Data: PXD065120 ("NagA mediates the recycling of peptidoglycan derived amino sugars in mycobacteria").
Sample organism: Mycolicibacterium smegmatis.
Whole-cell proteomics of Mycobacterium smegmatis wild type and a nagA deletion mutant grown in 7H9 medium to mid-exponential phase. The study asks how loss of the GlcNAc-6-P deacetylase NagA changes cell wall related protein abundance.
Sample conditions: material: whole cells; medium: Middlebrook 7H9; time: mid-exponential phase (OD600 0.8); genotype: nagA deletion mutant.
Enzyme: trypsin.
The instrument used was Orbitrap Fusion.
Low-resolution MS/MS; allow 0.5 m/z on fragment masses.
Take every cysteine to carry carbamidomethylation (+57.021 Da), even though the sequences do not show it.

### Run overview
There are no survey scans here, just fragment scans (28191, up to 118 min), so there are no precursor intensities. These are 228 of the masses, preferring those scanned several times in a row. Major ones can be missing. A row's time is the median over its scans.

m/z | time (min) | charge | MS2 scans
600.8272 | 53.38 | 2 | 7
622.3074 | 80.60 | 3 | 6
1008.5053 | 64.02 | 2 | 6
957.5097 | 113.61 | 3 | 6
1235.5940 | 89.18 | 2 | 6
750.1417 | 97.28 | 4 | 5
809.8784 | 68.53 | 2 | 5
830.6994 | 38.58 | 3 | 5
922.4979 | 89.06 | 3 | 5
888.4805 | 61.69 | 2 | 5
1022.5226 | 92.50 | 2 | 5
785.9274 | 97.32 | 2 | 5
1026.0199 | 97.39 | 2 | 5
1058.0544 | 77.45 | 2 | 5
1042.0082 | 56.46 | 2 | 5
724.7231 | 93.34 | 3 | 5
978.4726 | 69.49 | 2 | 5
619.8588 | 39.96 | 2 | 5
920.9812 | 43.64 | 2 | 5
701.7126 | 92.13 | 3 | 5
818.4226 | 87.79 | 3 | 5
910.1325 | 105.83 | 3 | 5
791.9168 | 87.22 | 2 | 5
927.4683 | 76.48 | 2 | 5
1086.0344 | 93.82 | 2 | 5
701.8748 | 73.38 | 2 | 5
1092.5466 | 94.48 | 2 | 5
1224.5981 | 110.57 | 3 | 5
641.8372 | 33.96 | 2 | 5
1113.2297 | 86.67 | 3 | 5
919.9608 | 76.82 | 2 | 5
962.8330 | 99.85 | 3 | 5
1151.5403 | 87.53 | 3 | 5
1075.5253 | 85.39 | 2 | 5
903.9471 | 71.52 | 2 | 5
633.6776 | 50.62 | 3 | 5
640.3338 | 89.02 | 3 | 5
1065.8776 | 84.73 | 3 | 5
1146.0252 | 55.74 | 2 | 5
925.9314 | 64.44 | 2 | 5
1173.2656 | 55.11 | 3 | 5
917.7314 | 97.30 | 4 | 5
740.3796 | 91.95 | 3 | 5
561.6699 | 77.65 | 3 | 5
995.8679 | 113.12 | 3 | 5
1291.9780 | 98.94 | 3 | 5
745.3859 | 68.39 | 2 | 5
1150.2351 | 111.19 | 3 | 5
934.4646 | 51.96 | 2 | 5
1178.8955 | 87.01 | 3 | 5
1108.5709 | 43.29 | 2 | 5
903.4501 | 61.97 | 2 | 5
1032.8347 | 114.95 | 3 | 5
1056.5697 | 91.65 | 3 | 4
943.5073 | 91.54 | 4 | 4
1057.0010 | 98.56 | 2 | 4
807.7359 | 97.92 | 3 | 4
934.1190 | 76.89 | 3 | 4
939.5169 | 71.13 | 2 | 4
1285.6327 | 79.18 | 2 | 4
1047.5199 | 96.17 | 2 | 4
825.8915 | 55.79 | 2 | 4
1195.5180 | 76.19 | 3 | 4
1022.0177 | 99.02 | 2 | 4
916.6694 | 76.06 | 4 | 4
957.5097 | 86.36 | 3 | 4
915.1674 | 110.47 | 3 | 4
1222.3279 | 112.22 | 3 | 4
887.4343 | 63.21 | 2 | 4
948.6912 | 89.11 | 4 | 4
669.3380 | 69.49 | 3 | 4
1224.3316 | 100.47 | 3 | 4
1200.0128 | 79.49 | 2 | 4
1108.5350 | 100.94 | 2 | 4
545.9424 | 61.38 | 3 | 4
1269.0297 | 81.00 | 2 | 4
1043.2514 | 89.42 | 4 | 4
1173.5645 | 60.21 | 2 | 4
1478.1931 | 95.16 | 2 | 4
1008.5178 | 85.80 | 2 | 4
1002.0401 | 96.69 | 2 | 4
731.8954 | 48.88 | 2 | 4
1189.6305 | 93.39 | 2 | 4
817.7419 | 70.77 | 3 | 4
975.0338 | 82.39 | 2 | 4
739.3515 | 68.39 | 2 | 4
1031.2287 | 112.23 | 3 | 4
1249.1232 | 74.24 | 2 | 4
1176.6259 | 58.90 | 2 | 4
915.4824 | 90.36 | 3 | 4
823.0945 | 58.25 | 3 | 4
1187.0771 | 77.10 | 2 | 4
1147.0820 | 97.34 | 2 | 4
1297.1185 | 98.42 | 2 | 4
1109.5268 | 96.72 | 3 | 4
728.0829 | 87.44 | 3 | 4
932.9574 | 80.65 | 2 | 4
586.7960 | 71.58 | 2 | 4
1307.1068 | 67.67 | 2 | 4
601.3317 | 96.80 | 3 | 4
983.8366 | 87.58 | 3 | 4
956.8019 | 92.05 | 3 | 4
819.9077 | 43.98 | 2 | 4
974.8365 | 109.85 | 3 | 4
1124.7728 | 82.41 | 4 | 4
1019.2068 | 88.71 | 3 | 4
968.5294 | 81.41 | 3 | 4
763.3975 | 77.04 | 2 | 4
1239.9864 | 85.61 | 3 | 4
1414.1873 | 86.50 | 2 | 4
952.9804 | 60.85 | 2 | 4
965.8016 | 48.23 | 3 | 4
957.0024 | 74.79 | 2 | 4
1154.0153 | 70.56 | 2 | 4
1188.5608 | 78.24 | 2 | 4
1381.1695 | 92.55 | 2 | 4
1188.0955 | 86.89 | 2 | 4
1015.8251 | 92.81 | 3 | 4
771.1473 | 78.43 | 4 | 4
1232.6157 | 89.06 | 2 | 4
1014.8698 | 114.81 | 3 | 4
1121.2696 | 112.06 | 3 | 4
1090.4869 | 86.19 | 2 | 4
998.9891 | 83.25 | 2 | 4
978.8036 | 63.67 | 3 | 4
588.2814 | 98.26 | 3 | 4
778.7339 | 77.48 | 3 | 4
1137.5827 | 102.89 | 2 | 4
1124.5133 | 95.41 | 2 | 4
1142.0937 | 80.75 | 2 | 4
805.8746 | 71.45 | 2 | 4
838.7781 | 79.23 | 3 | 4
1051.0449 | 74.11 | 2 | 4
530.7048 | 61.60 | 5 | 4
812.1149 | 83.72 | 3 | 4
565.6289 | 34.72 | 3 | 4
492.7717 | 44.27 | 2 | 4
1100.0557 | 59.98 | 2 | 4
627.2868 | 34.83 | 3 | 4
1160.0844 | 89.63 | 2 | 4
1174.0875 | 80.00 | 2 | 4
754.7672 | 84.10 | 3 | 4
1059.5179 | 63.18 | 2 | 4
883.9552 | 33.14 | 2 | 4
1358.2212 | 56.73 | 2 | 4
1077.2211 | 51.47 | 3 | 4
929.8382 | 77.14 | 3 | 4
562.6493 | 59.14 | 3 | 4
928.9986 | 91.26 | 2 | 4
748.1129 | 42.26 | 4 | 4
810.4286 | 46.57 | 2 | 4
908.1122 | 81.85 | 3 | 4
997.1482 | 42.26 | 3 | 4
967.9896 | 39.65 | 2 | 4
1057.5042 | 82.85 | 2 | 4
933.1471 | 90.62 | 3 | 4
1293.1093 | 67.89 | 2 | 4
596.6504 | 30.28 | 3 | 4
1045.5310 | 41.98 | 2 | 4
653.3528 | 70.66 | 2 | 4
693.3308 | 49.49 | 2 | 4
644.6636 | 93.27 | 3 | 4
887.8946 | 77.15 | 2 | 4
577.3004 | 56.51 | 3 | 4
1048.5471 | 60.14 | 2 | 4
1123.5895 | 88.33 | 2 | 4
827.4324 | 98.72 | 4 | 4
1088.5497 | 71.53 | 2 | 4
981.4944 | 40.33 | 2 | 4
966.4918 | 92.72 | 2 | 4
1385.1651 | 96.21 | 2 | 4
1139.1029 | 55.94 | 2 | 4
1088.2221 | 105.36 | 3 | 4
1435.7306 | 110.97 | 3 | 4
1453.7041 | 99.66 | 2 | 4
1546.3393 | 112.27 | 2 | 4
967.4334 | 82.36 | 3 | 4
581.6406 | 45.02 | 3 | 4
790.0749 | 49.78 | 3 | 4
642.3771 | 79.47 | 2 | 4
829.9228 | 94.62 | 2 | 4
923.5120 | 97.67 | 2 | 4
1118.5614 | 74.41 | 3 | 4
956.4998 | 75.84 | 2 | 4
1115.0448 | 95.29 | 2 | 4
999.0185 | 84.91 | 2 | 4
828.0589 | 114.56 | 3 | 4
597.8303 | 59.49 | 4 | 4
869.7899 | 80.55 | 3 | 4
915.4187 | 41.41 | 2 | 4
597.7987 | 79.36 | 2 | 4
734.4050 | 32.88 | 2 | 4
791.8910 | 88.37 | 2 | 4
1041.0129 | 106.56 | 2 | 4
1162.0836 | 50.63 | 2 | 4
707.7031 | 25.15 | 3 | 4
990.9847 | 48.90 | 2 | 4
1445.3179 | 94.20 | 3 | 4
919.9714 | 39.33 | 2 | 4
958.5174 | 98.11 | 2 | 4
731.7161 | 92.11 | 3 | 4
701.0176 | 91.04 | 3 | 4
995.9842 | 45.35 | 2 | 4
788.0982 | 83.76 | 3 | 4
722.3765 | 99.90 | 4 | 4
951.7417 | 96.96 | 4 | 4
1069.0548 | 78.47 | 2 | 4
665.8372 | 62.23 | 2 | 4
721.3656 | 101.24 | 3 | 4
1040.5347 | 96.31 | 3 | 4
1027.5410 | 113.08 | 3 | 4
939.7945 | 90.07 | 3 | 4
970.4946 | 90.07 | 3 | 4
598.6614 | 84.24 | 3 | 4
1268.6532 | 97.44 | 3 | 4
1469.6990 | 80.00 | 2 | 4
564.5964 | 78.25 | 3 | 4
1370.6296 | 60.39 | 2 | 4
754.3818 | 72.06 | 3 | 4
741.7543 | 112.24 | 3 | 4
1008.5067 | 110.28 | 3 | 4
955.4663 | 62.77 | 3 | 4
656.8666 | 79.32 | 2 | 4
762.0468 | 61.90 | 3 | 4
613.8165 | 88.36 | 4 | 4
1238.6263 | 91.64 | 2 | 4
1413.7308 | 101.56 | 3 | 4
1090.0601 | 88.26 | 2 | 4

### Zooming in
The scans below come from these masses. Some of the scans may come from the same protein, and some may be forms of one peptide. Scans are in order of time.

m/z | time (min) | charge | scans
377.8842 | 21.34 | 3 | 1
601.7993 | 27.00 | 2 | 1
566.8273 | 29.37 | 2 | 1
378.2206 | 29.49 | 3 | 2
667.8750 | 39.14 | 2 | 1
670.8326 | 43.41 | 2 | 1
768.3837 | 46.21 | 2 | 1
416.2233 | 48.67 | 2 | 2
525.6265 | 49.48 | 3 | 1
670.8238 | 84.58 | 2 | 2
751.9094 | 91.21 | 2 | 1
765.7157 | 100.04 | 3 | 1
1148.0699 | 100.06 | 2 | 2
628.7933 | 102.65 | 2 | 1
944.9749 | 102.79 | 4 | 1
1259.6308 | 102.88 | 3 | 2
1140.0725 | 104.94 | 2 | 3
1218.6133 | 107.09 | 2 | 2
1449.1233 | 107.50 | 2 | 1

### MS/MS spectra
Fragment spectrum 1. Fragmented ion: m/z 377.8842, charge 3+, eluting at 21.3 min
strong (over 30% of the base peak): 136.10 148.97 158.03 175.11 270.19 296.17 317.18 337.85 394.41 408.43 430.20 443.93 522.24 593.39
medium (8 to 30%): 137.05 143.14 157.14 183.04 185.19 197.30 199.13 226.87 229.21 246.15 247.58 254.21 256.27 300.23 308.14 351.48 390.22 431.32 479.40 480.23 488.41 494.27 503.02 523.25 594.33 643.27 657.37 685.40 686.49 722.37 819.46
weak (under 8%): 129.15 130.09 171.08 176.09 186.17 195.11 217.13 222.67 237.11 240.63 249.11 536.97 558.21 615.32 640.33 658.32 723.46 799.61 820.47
Matched peaks: 430.20 is y4, 175.11 is y1, 317.18 is y3, 136.10 is immonium Y, 296.17 is b7^3 or b2-NH3, 408.43 is b6^2, 443.93 is b7^2, 270.19 is b4^2, 593.39 is y5, 157.14 is y1-H2O or b2^2, 246.15 is y2, 819.46 is y7, 479.40 is b8^2 or y8-H2O^2, 594.33 is y5 isotope, 488.41 is y8^2, 431.32 is y4 isotope, 722.37 is y6, 820.47 is y7 isotope, 129.15 is a1
Peptide candidates:
1) RRPEYLAAR (confidence 99%)

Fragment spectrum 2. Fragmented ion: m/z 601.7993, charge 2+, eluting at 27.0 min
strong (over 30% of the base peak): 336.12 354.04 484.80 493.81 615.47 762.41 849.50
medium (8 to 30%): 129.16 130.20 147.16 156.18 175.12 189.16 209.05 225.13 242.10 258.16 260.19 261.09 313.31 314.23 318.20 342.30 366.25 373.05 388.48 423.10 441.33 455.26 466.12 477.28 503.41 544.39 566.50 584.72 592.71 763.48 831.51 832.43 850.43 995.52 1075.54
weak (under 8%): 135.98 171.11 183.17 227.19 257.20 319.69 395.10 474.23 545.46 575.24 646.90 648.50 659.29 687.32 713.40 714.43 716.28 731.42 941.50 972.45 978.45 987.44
Matched peaks: 849.50 is y9, 762.41 is y8, 615.47 is y7, 493.81 is y10^2, 484.80 is y10-H2O^2, 336.12 is b3-H2O, 354.04 is b3, 850.43 is y9 isotope, 314.23 is y3-NH3, 592.71 is parent-H2O^2, 313.31 is y3-H2O, 441.33 is b4, 175.12 is y1, 388.48 is y4, 544.39 is y6, 832.43 is y9-NH3, 423.10 is b4-H2O, 831.51 is y9-H2O, 763.48 is y8 isotope, 189.16 is a2, 257.20 is y2-NH3, 659.29 is b6, 716.28 is b7
Peptide candidates:
1) SEHSFAGVGGVR (confidence 99%)

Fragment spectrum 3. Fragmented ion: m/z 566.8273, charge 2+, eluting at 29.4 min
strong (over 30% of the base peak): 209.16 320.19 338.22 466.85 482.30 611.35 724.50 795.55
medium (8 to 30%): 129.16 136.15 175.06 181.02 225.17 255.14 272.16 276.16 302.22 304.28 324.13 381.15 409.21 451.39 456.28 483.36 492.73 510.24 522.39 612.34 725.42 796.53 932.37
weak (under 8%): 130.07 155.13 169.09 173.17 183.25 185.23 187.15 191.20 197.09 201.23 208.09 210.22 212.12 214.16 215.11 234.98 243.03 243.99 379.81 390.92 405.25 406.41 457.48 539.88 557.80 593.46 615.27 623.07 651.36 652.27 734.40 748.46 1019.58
Matched peaks: 795.55 is y7, 482.30 is y4, 724.50 is y6, 466.85 is y8^2, 611.35 is y5, 338.22 is b3, 320.19 is b3-H2O, 409.21 is b4, 255.14 is y2-NH3, 796.53 is y7 isotope, 175.06 is y1, 272.16 is y2, 725.42 is y6 isotope, 510.24 is y9^2, 483.36 is y4 isotope, 932.37 is y8, 522.39 is b5, 381.15 is a4, 612.34 is y5 isotope, 593.46 is y5-H2O, 557.80 is parent-H2O^2, 173.17 is a2, 1019.58 is y9, 183.25 is b2-H2O, 201.23 is b2, 651.36 is b6, 748.46 is b7
Peptide candidates:
1) LSHAIEPIPR (confidence 99%)

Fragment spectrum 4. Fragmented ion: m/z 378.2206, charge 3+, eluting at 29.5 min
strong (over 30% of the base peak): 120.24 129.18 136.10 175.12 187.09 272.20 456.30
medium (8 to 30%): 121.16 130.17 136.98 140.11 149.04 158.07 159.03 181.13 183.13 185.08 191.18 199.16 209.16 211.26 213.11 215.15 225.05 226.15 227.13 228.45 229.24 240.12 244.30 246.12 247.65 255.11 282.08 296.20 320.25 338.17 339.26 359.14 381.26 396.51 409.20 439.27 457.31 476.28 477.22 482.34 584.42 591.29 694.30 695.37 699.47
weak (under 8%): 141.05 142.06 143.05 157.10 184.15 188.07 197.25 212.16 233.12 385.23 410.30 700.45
Same neutral mass as scan 3, in a different charge state and at about the same time. Shared peaks include that scan's b3, b4, y1, y2 and y4.
Matched peaks: 175.12 is y1, 272.20 is y2, 482.34 is y4, 338.17 is b3, 183.13 is b2-H2O, 409.20 is b4, 255.11 is y2-NH3, 158.07 is y1-NH3, 381.26 is a4, 157.10 is y1-H2O, 385.23 is y3, 410.30 is b4 isotope
Peptide candidates:
1) LSHAIEPIPR (confidence 99%)

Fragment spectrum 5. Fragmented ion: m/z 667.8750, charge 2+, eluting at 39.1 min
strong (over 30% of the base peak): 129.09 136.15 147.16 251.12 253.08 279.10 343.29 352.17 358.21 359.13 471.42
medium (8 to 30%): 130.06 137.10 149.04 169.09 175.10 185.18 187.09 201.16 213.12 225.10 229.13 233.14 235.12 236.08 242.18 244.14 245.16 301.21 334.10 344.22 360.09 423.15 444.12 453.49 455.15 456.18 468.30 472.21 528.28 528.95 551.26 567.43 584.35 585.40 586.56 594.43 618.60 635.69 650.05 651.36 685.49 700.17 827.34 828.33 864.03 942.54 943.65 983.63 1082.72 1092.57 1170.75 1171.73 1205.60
Matched peaks: 253.08 is b2, 129.09 is y1-H2O, 343.29 is y7^2, 358.21 is y4, 352.17 is b3, 471.42 is y5, 147.16 is y1, 301.21 is y3, 983.63 is y10, 225.10 is a2, 685.49 is y7, 584.35 is y6, 334.10 is b3-H2O, 423.15 is b4, 187.09 is y2-NH3, 1082.72 is y11, 551.26 is b5, 235.12 is b2-H2O
Peptide candidates:
1) DHVAQVTLIGPGK (confidence 99%)

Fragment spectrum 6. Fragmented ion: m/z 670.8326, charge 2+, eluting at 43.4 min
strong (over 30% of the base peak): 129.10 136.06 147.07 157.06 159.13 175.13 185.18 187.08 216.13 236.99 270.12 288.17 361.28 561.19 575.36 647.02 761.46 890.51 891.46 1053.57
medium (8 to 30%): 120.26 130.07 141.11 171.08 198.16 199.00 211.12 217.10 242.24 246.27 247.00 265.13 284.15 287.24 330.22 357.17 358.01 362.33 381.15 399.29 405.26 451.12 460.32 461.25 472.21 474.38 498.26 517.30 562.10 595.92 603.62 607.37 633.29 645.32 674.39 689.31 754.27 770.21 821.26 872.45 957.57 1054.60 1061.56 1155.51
Matched peaks: 288.17 is b3, 761.46 is y7, 890.51 is y8, 136.06 is immonium Y, 270.12 is b3-H2O, 187.08 is b2, 575.36 is y5, 1053.57 is y9, 147.07 is y1, 891.46 is y8 isotope, 129.10 is y1-H2O, 159.13 is a2, 1054.60 is y9 isotope, 674.39 is y6, 381.15 is y7^2, 246.27 is y2, 451.12 is b4, 872.45 is y8-H2O, 474.38 is y4
Peptide candidates:
1) ADTYESVTVEVK (confidence 99%)

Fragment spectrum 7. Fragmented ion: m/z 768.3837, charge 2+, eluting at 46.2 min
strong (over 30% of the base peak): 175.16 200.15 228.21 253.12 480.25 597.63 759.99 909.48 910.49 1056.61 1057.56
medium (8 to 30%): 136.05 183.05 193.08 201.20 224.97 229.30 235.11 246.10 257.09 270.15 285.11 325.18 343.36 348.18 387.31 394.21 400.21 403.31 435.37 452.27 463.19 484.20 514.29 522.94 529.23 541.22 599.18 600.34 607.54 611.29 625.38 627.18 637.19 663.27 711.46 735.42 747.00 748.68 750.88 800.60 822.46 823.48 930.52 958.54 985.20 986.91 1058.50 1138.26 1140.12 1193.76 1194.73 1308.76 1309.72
Matched peaks: 909.48 is y8, 1056.61 is y9, 597.63 is y10^2, 1057.56 is y9 isotope, 910.49 is y8 isotope, 200.15 is a2, 175.16 is y1, 480.25 is b4, 228.21 is b2, 822.46 is y7, 452.27 is a4, 1193.76 is y10, 136.05 is immonium Y, 627.18 is b5, 463.19 is b4-NH3, 823.48 is y7 isotope, 735.42 is y6, 711.46 is y12^2, 325.18 is b3-H2O, 1308.76 is y11, 387.31 is y3
Peptide candidates:
1) NLDHFSSQGYLVR (confidence 99%)

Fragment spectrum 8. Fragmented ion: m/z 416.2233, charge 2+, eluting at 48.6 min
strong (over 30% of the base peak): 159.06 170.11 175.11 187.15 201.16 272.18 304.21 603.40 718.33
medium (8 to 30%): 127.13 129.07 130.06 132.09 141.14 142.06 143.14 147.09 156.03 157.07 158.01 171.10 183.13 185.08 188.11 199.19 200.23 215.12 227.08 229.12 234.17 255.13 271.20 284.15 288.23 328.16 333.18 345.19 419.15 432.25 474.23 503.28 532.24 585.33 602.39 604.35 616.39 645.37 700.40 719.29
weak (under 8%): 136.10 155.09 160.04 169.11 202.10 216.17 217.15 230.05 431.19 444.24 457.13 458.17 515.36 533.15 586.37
Matched peaks: 201.16 is a2, 175.11 is y1, 603.40 is y5, 718.33 is y6, 272.18 is y2 or a3, 255.13 is y2-NH3, 229.12 is b2, 604.35 is y5 isotope, 157.07 is y1-H2O, 719.29 is y6 isotope, 532.24 is y4, 419.15 is y3, 515.36 is y4-NH3
Peptide candidates:
1) LDALM[Oxidation]PR (confidence 99%)

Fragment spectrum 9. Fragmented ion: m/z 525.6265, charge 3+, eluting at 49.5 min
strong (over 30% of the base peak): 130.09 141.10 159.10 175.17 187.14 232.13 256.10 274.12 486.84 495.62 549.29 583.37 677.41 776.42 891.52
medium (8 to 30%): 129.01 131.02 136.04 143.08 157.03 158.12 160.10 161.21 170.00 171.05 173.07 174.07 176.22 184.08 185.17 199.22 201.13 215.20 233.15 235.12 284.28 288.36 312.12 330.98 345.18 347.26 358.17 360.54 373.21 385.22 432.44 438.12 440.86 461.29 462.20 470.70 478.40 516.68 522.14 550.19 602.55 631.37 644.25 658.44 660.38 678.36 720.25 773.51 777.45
Matched peaks: 187.14 is a2, 175.17 is y1, 583.37 is y5, 215.20 is b2, 720.25 is y6, 631.37 is y12^2, 385.22 is y3
Peptide candidates:
1) TLVGIAANDHPTLPR (confidence 99%)

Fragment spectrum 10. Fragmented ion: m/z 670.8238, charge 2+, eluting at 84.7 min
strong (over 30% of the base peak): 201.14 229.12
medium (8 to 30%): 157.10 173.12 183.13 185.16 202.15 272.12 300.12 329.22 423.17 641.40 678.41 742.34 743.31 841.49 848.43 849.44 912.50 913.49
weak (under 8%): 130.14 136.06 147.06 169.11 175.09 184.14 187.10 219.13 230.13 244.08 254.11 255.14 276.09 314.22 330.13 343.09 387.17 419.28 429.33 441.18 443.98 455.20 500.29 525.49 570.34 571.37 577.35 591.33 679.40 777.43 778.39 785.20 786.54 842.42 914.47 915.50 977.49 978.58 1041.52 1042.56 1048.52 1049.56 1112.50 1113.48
Matched peaks: 201.14 is a2, 229.12 is b2, 742.34 is y6, 300.12 is b3, 272.12 is a3, 912.50 is y8, 841.49 is y7, 743.31 is y6 isotope, 423.17 is y3, 641.40 is y5, 842.42 is y7 isotope, 570.34 is y4, 429.33 is b4, 1041.52 is y9, 276.09 is y2, 500.29 is b5, 147.06 is y1, 130.14 is y1-NH3, 1112.50 is y10
Peptide candidates:
1) DLAEAVTAM[Oxidation]FEK (confidence 99%)

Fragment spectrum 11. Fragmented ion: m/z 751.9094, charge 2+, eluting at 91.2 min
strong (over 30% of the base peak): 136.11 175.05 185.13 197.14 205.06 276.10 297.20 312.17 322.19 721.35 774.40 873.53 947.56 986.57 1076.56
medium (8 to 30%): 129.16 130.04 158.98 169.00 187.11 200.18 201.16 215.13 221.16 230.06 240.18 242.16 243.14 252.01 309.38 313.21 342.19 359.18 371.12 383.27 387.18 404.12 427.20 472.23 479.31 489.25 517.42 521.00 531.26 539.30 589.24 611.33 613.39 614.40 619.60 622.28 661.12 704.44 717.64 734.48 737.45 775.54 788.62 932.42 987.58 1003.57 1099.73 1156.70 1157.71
Matched peaks: 312.17 is y2, 774.40 is y6, 175.05 is y1, 986.57 is y8, 873.53 is y7, 1076.56 is b11, 136.11 is immonium Y, 205.06 is b2, 276.10 is b3, 187.11 is b2-H2O, 489.25 is a6, 427.20 is y3, 1099.73 is y9, 1156.70 is y10, 1157.71 is y10 isotope, 775.54 is y6 isotope, 614.40 is y11^2, 987.58 is y8 isotope, 611.33 is y5, 404.12 is b5
Peptide candidates:
1) FGAAGLLVYALDHR (confidence 99%)

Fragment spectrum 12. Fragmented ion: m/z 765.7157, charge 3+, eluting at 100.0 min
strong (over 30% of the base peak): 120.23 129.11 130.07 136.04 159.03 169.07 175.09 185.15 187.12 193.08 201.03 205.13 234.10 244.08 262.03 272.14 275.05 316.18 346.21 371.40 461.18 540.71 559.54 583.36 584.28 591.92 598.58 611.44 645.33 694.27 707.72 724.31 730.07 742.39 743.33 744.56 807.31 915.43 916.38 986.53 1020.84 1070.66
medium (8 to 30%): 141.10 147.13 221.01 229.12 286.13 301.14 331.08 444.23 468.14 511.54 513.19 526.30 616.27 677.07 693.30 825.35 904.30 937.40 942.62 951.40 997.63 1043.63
Matched peaks: 742.39 is y8, 136.04 is immonium Y, 234.10 is a2, 120.23 is immonium F, 129.11 is y1-H2O, 262.03 is b2, 275.05 is y3, 346.21 is y4, 461.18 is y5, 645.33 is y7, 1070.66 is y12, 807.31 is y17^2, 244.08 is b2-H2O, 331.08 is b3-H2O, 147.13 is y1, 693.30 is y15^2, 444.23 is y5-NH3, 942.62 is y10
Peptide candidates:
1) NFSYGLDLPAM[Oxidation]GASLPALDAGAK (confidence 99%)

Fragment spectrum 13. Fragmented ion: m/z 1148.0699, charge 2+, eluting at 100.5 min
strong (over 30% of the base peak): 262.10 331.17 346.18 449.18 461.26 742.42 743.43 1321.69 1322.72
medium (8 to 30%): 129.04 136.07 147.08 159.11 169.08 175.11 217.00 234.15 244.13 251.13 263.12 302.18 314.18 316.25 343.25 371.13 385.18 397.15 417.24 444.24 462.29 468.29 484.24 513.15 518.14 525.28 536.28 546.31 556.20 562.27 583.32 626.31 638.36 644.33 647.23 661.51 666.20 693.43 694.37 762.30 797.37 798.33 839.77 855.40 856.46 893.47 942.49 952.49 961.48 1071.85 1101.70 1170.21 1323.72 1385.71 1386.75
The same neutral mass as scan 12, at another charge and at about the same time. The peaks in common include scan 12's b2, y1, y4, y5, y8, y10 and y15^2.
Matched peaks: 742.42 is y8, 262.10 is b2, 743.43 is y8 isotope, 331.17 is b3-H2O, 346.18 is y4, 461.26 is y5, 234.15 is a2, 693.43 is y15^2, 1386.75 is y15 isotope, 136.07 is immonium Y, 1385.71 is y15, 147.08 is y1, 942.49 is y10, 484.24 is a4, 855.40 is y9, 893.47 is b8-NH3, 129.04 is y1-H2O, 244.13 is b2-H2O, 797.37 is b7
Peptide candidates:
1) NFSYGLDLPAM[Oxidation]GASLPALDAGAK (confidence 99%)

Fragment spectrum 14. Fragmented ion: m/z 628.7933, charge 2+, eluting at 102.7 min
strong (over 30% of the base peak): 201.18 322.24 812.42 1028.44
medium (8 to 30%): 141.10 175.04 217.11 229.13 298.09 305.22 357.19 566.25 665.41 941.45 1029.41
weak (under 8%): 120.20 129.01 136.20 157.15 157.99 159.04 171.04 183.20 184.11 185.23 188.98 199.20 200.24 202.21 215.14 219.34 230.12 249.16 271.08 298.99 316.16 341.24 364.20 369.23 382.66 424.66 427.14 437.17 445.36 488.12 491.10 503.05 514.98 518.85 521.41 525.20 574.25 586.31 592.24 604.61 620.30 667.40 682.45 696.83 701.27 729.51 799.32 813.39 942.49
Matched peaks: 201.18 is a2, 322.24 is y2, 812.42 is y6, 1028.44 is y8, 665.41 is y5, 229.13 is b2, 941.45 is y7, 175.04 is y1, 1029.41 is y8 isotope, 566.25 is y4, 298.09 is b3-H2O, 305.22 is y2-NH3, 437.17 is y3, 427.14 is b4-H2O, 942.49 is y7 isotope, 316.16 is b3, 120.20 is immonium F, 813.39 is y6 isotope, 574.25 is b5-H2O, 157.15 is y1-H2O, 592.24 is b5
Peptide candidates:
1) DLSEFVEDFR (confidence 99%)

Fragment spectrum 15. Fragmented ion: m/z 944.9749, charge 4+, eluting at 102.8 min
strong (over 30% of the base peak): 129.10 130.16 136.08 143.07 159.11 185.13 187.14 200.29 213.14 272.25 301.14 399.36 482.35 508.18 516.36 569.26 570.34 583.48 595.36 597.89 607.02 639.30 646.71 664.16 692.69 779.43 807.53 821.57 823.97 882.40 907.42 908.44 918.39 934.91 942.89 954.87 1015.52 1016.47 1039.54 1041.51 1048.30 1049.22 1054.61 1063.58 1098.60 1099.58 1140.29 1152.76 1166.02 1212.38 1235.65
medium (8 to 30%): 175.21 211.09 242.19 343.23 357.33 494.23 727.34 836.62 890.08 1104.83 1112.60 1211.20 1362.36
Matched peaks: 159.11 is immonium W, 1235.65 is y12, 1098.60 is y11, 1048.30 is y19^2, 607.02 is b12^2, 1212.38 is y23^2, 779.43 is b8, 482.35 is y4, 664.16 is b7, 907.42 is b9, 583.48 is y5, 1140.29 is y21^2, 1054.61 is b10, 1041.51 is y10, 272.25 is y2, 1099.58 is y11 isotope, 934.91 is b19^2, 143.07 is a2, 1362.36 is y27^2, 175.21 is y1, 494.23 is b5, 1104.83 is y20^2
Peptide candidates:
1) AVDHAGIDQFTGAAGSALWFDANLLHGSGSNITPLPR (confidence 99%)

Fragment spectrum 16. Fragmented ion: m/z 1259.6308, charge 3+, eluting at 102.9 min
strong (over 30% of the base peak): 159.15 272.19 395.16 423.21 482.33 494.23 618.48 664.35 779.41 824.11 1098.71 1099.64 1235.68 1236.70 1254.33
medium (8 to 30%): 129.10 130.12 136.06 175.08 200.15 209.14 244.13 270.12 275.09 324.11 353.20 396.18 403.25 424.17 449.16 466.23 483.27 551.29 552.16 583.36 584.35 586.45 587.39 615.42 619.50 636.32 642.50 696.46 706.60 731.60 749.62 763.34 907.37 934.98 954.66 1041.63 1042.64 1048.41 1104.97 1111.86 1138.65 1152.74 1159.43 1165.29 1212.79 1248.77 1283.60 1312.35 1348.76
The same neutral mass as scan 15, in a different charge state and at about the same time. Recurring here: that scan's y2, y4, y5, y10, y11, y12, y19^2 and y20^2.
Matched peaks: 1098.71 is y11, 1099.64 is y11 isotope, 1235.68 is y12, 618.48 is y12^2, 494.23 is b5, 482.33 is y4, 423.21 is b4, 159.15 is immonium W, 1236.70 is y12 isotope, 272.19 is y2, 664.35 is b7, 779.41 is b8, 824.11 is y16^2, 954.66 is y9, 583.36 is y5, 1348.76 is y13, 1104.97 is y20^2, 907.37 is b9, 466.23 is a5, 175.08 is y1, 934.98 is b19^2, 551.29 is b6, 696.46 is y6, 1041.63 is y10, 1048.41 is y19^2, 483.27 is y4 isotope, 1283.60 is b13, 1042.64 is y10 isotope, 642.50 is b13^2, 731.60 is y14^2, 706.60 is b15^2, 636.32 is a7, 424.17 is b4 isotope
Peptide candidates:
1) AVDHAGIDQFTGAAGSALWFDANLLHGSGSNITPLPR (confidence 99%)

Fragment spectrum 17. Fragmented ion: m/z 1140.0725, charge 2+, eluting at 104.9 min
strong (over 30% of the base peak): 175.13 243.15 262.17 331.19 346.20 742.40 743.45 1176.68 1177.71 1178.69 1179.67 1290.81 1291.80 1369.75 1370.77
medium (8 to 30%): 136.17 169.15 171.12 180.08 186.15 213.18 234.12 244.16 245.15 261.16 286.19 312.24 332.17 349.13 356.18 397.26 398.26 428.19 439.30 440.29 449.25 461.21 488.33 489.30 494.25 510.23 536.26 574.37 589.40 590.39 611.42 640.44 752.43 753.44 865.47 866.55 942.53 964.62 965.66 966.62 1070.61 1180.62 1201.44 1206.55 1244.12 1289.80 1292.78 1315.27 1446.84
Compared with scan 13, this peptide measures about 15.99 Da lighter. Shared peaks include that scan's b2, y4, y5, y8 and y10. Shifted by that mass: scan 13's y15 to 1369.75.
Matched peaks: 742.40 is y8, 1369.75 is y15, 331.19 is b3-H2O, 743.45 is y8 isotope, 262.17 is b2, 1370.77 is y15 isotope, 346.20 is y4, 234.12 is a2, 574.37 is y6, 461.21 is y5, 1070.61 is y12, 349.13 is b3, 136.17 is immonium Y, 494.25 is b4-H2O, 942.53 is y10
Peptide candidates:
1) NFSYGLDLPAMGASLPALDAGAK (confidence 90%)

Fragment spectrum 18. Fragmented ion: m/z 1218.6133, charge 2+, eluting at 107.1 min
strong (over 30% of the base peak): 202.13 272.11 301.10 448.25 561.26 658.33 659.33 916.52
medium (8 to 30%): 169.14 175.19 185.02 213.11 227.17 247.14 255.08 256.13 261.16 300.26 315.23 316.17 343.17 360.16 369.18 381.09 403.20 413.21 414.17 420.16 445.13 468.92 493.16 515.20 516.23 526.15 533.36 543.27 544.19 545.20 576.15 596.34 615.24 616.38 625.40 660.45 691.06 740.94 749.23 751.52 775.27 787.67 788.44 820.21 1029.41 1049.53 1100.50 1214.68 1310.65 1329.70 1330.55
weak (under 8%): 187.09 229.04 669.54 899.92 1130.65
Matched peaks: 658.33 is y6, 301.10 is b3, 202.13 is b2, 272.11 is y2, 659.33 is y6 isotope, 561.26 is y5 or b5, 448.25 is b4, 916.52 is y8, 544.19 is b5-NH3 or y5-NH3, 1029.41 is y9, 343.17 is y3, 533.36 is a5, 1329.70 is y12, 1330.55 is y12 isotope, 414.17 is y4, 420.16 is a4, 175.19 is y1, 543.27 is b5-H2O or y5-H2O, 1214.68 is y11, 255.08 is y2-NH3, 185.02 is b2-NH3, 1100.50 is y10
Peptide candidates:
1) SNVFLVFNSVDNALEEPFAAPR (confidence 95%)

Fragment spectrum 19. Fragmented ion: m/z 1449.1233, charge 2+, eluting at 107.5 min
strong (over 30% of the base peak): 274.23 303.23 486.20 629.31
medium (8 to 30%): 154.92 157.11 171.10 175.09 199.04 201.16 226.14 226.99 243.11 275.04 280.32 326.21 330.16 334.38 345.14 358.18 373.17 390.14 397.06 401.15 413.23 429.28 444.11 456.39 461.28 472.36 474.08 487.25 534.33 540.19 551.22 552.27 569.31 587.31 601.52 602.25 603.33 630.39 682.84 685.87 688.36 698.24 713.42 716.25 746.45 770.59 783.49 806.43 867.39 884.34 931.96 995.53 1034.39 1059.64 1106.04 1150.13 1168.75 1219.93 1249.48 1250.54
Matched peaks: 274.23 is y2, 486.20 is y4, 175.09 is y1, 487.25 is y4 isotope, 243.11 is b3, 746.45 is b8, 226.14 is b3-NH3, 157.11 is y1-H2O, 716.25 is y6, 1249.48 is y11, 413.23 is b5-H2O, 1150.13 is y19^2
Peptide candidates:
1) GNAMGPAFWEEM[Oxidation]PDVFGTLDDDPDVR (confidence 65%)
2) GNAM[Oxidation]GPAFWEEMPDVFGTLDDDPDVR (confidence 25%)
Same sequence; the site is what is uncertain.

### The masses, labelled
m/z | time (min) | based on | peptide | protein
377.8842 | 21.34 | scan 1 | RRPEYLAAR | Ectoine hydroxylase (I7GAT4)
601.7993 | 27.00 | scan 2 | SEHSFAGVGGVR | MSMEG_0220
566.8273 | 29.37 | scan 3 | LSHAIEPIPR | Ectoine hydroxylase (I7GAT4)
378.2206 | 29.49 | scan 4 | LSHAIEPIPR | Ectoine hydroxylase (I7GAT4)
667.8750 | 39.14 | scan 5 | DHVAQVTLIGPGK | Delta3,5-delta2,4-dienoyl-CoA isomerase (A0R5Y0)
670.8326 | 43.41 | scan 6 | ADTYESVTVEVK | Delta3,5-delta2,4-dienoyl-CoA isomerase (A0R5Y0)
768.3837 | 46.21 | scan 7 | NLDHFSSQGYLVR | Ectoine hydroxylase (I7GAT4)
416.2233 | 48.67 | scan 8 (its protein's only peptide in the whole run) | LDALM[Oxidation]PR | MmpL5 protein (A0R0H0) (rests on one peptide)
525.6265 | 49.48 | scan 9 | TLVGIAANDHPTLPR | MSMEG_0220
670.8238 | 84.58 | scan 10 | DLAEAVTAM[Oxidation]FEK | Delta3,5-delta2,4-dienoyl-CoA isomerase (A0R5Y0)
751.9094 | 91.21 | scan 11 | FGAAGLLVYALDHR | MSMEG_0220
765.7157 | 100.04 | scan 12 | NFSYGLDLPAM[Oxidation]GASLPALDAGAK | Delta3,5-delta2,4-dienoyl-CoA isomerase (A0R5Y0)
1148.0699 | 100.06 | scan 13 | NFSYGLDLPAM[Oxidation]GASLPALDAGAK | Delta3,5-delta2,4-dienoyl-CoA isomerase (A0R5Y0)
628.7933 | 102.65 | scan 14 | DLSEFVEDFR | MSMEG_0220
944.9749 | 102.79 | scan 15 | AVDHAGIDQFTGAAGSALWFDANLLHGSGSNITPLPR | Ectoine hydroxylase (I7GAT4)
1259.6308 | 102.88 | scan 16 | AVDHAGIDQFTGAAGSALWFDANLLHGSGSNITPLPR | Ectoine hydroxylase (I7GAT4)
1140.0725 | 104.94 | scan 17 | NFSYGLDLPAMGASLPALDAGAK | Delta3,5-delta2,4-dienoyl-CoA isomerase (A0R5Y0)
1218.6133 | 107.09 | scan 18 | SNVFLVFNSVDNALEEPFAAPR | Ectoine hydroxylase (I7GAT4)
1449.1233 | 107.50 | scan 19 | GNAMGPAFWEEM[Oxidation]PDVFGTLDDDPDVR (site uncertain) | Delta3,5-delta2,4-dienoyl-CoA isomerase (A0R5Y0)

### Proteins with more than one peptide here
- Scans 1, 3, 4, 7, 15, 16 and 18: 5 peptides of Ectoine hydroxylase (MSMEI_3808, I7GAT4). These scans cover residues 24-33, 51-63 and 232-299 of its 305 residues.
- Scans 2, 9, 11 and 14: 4 peptides of Monoacylglycerol lipase (MSMEG_0220, A0QNZ7). These scans cover residues 7-18, 54-67 and 81-105 of its 280 residues.
- Scans 5, 6, 10, 12, 13, 17 and 19: 5 peptides of Delta3,5-delta2,4-dienoyl-CoA isomerase (MSMEG_6353, A0R5Y0). These scans cover residues 2-52, 62-84 and 252-263 of its 271 residues.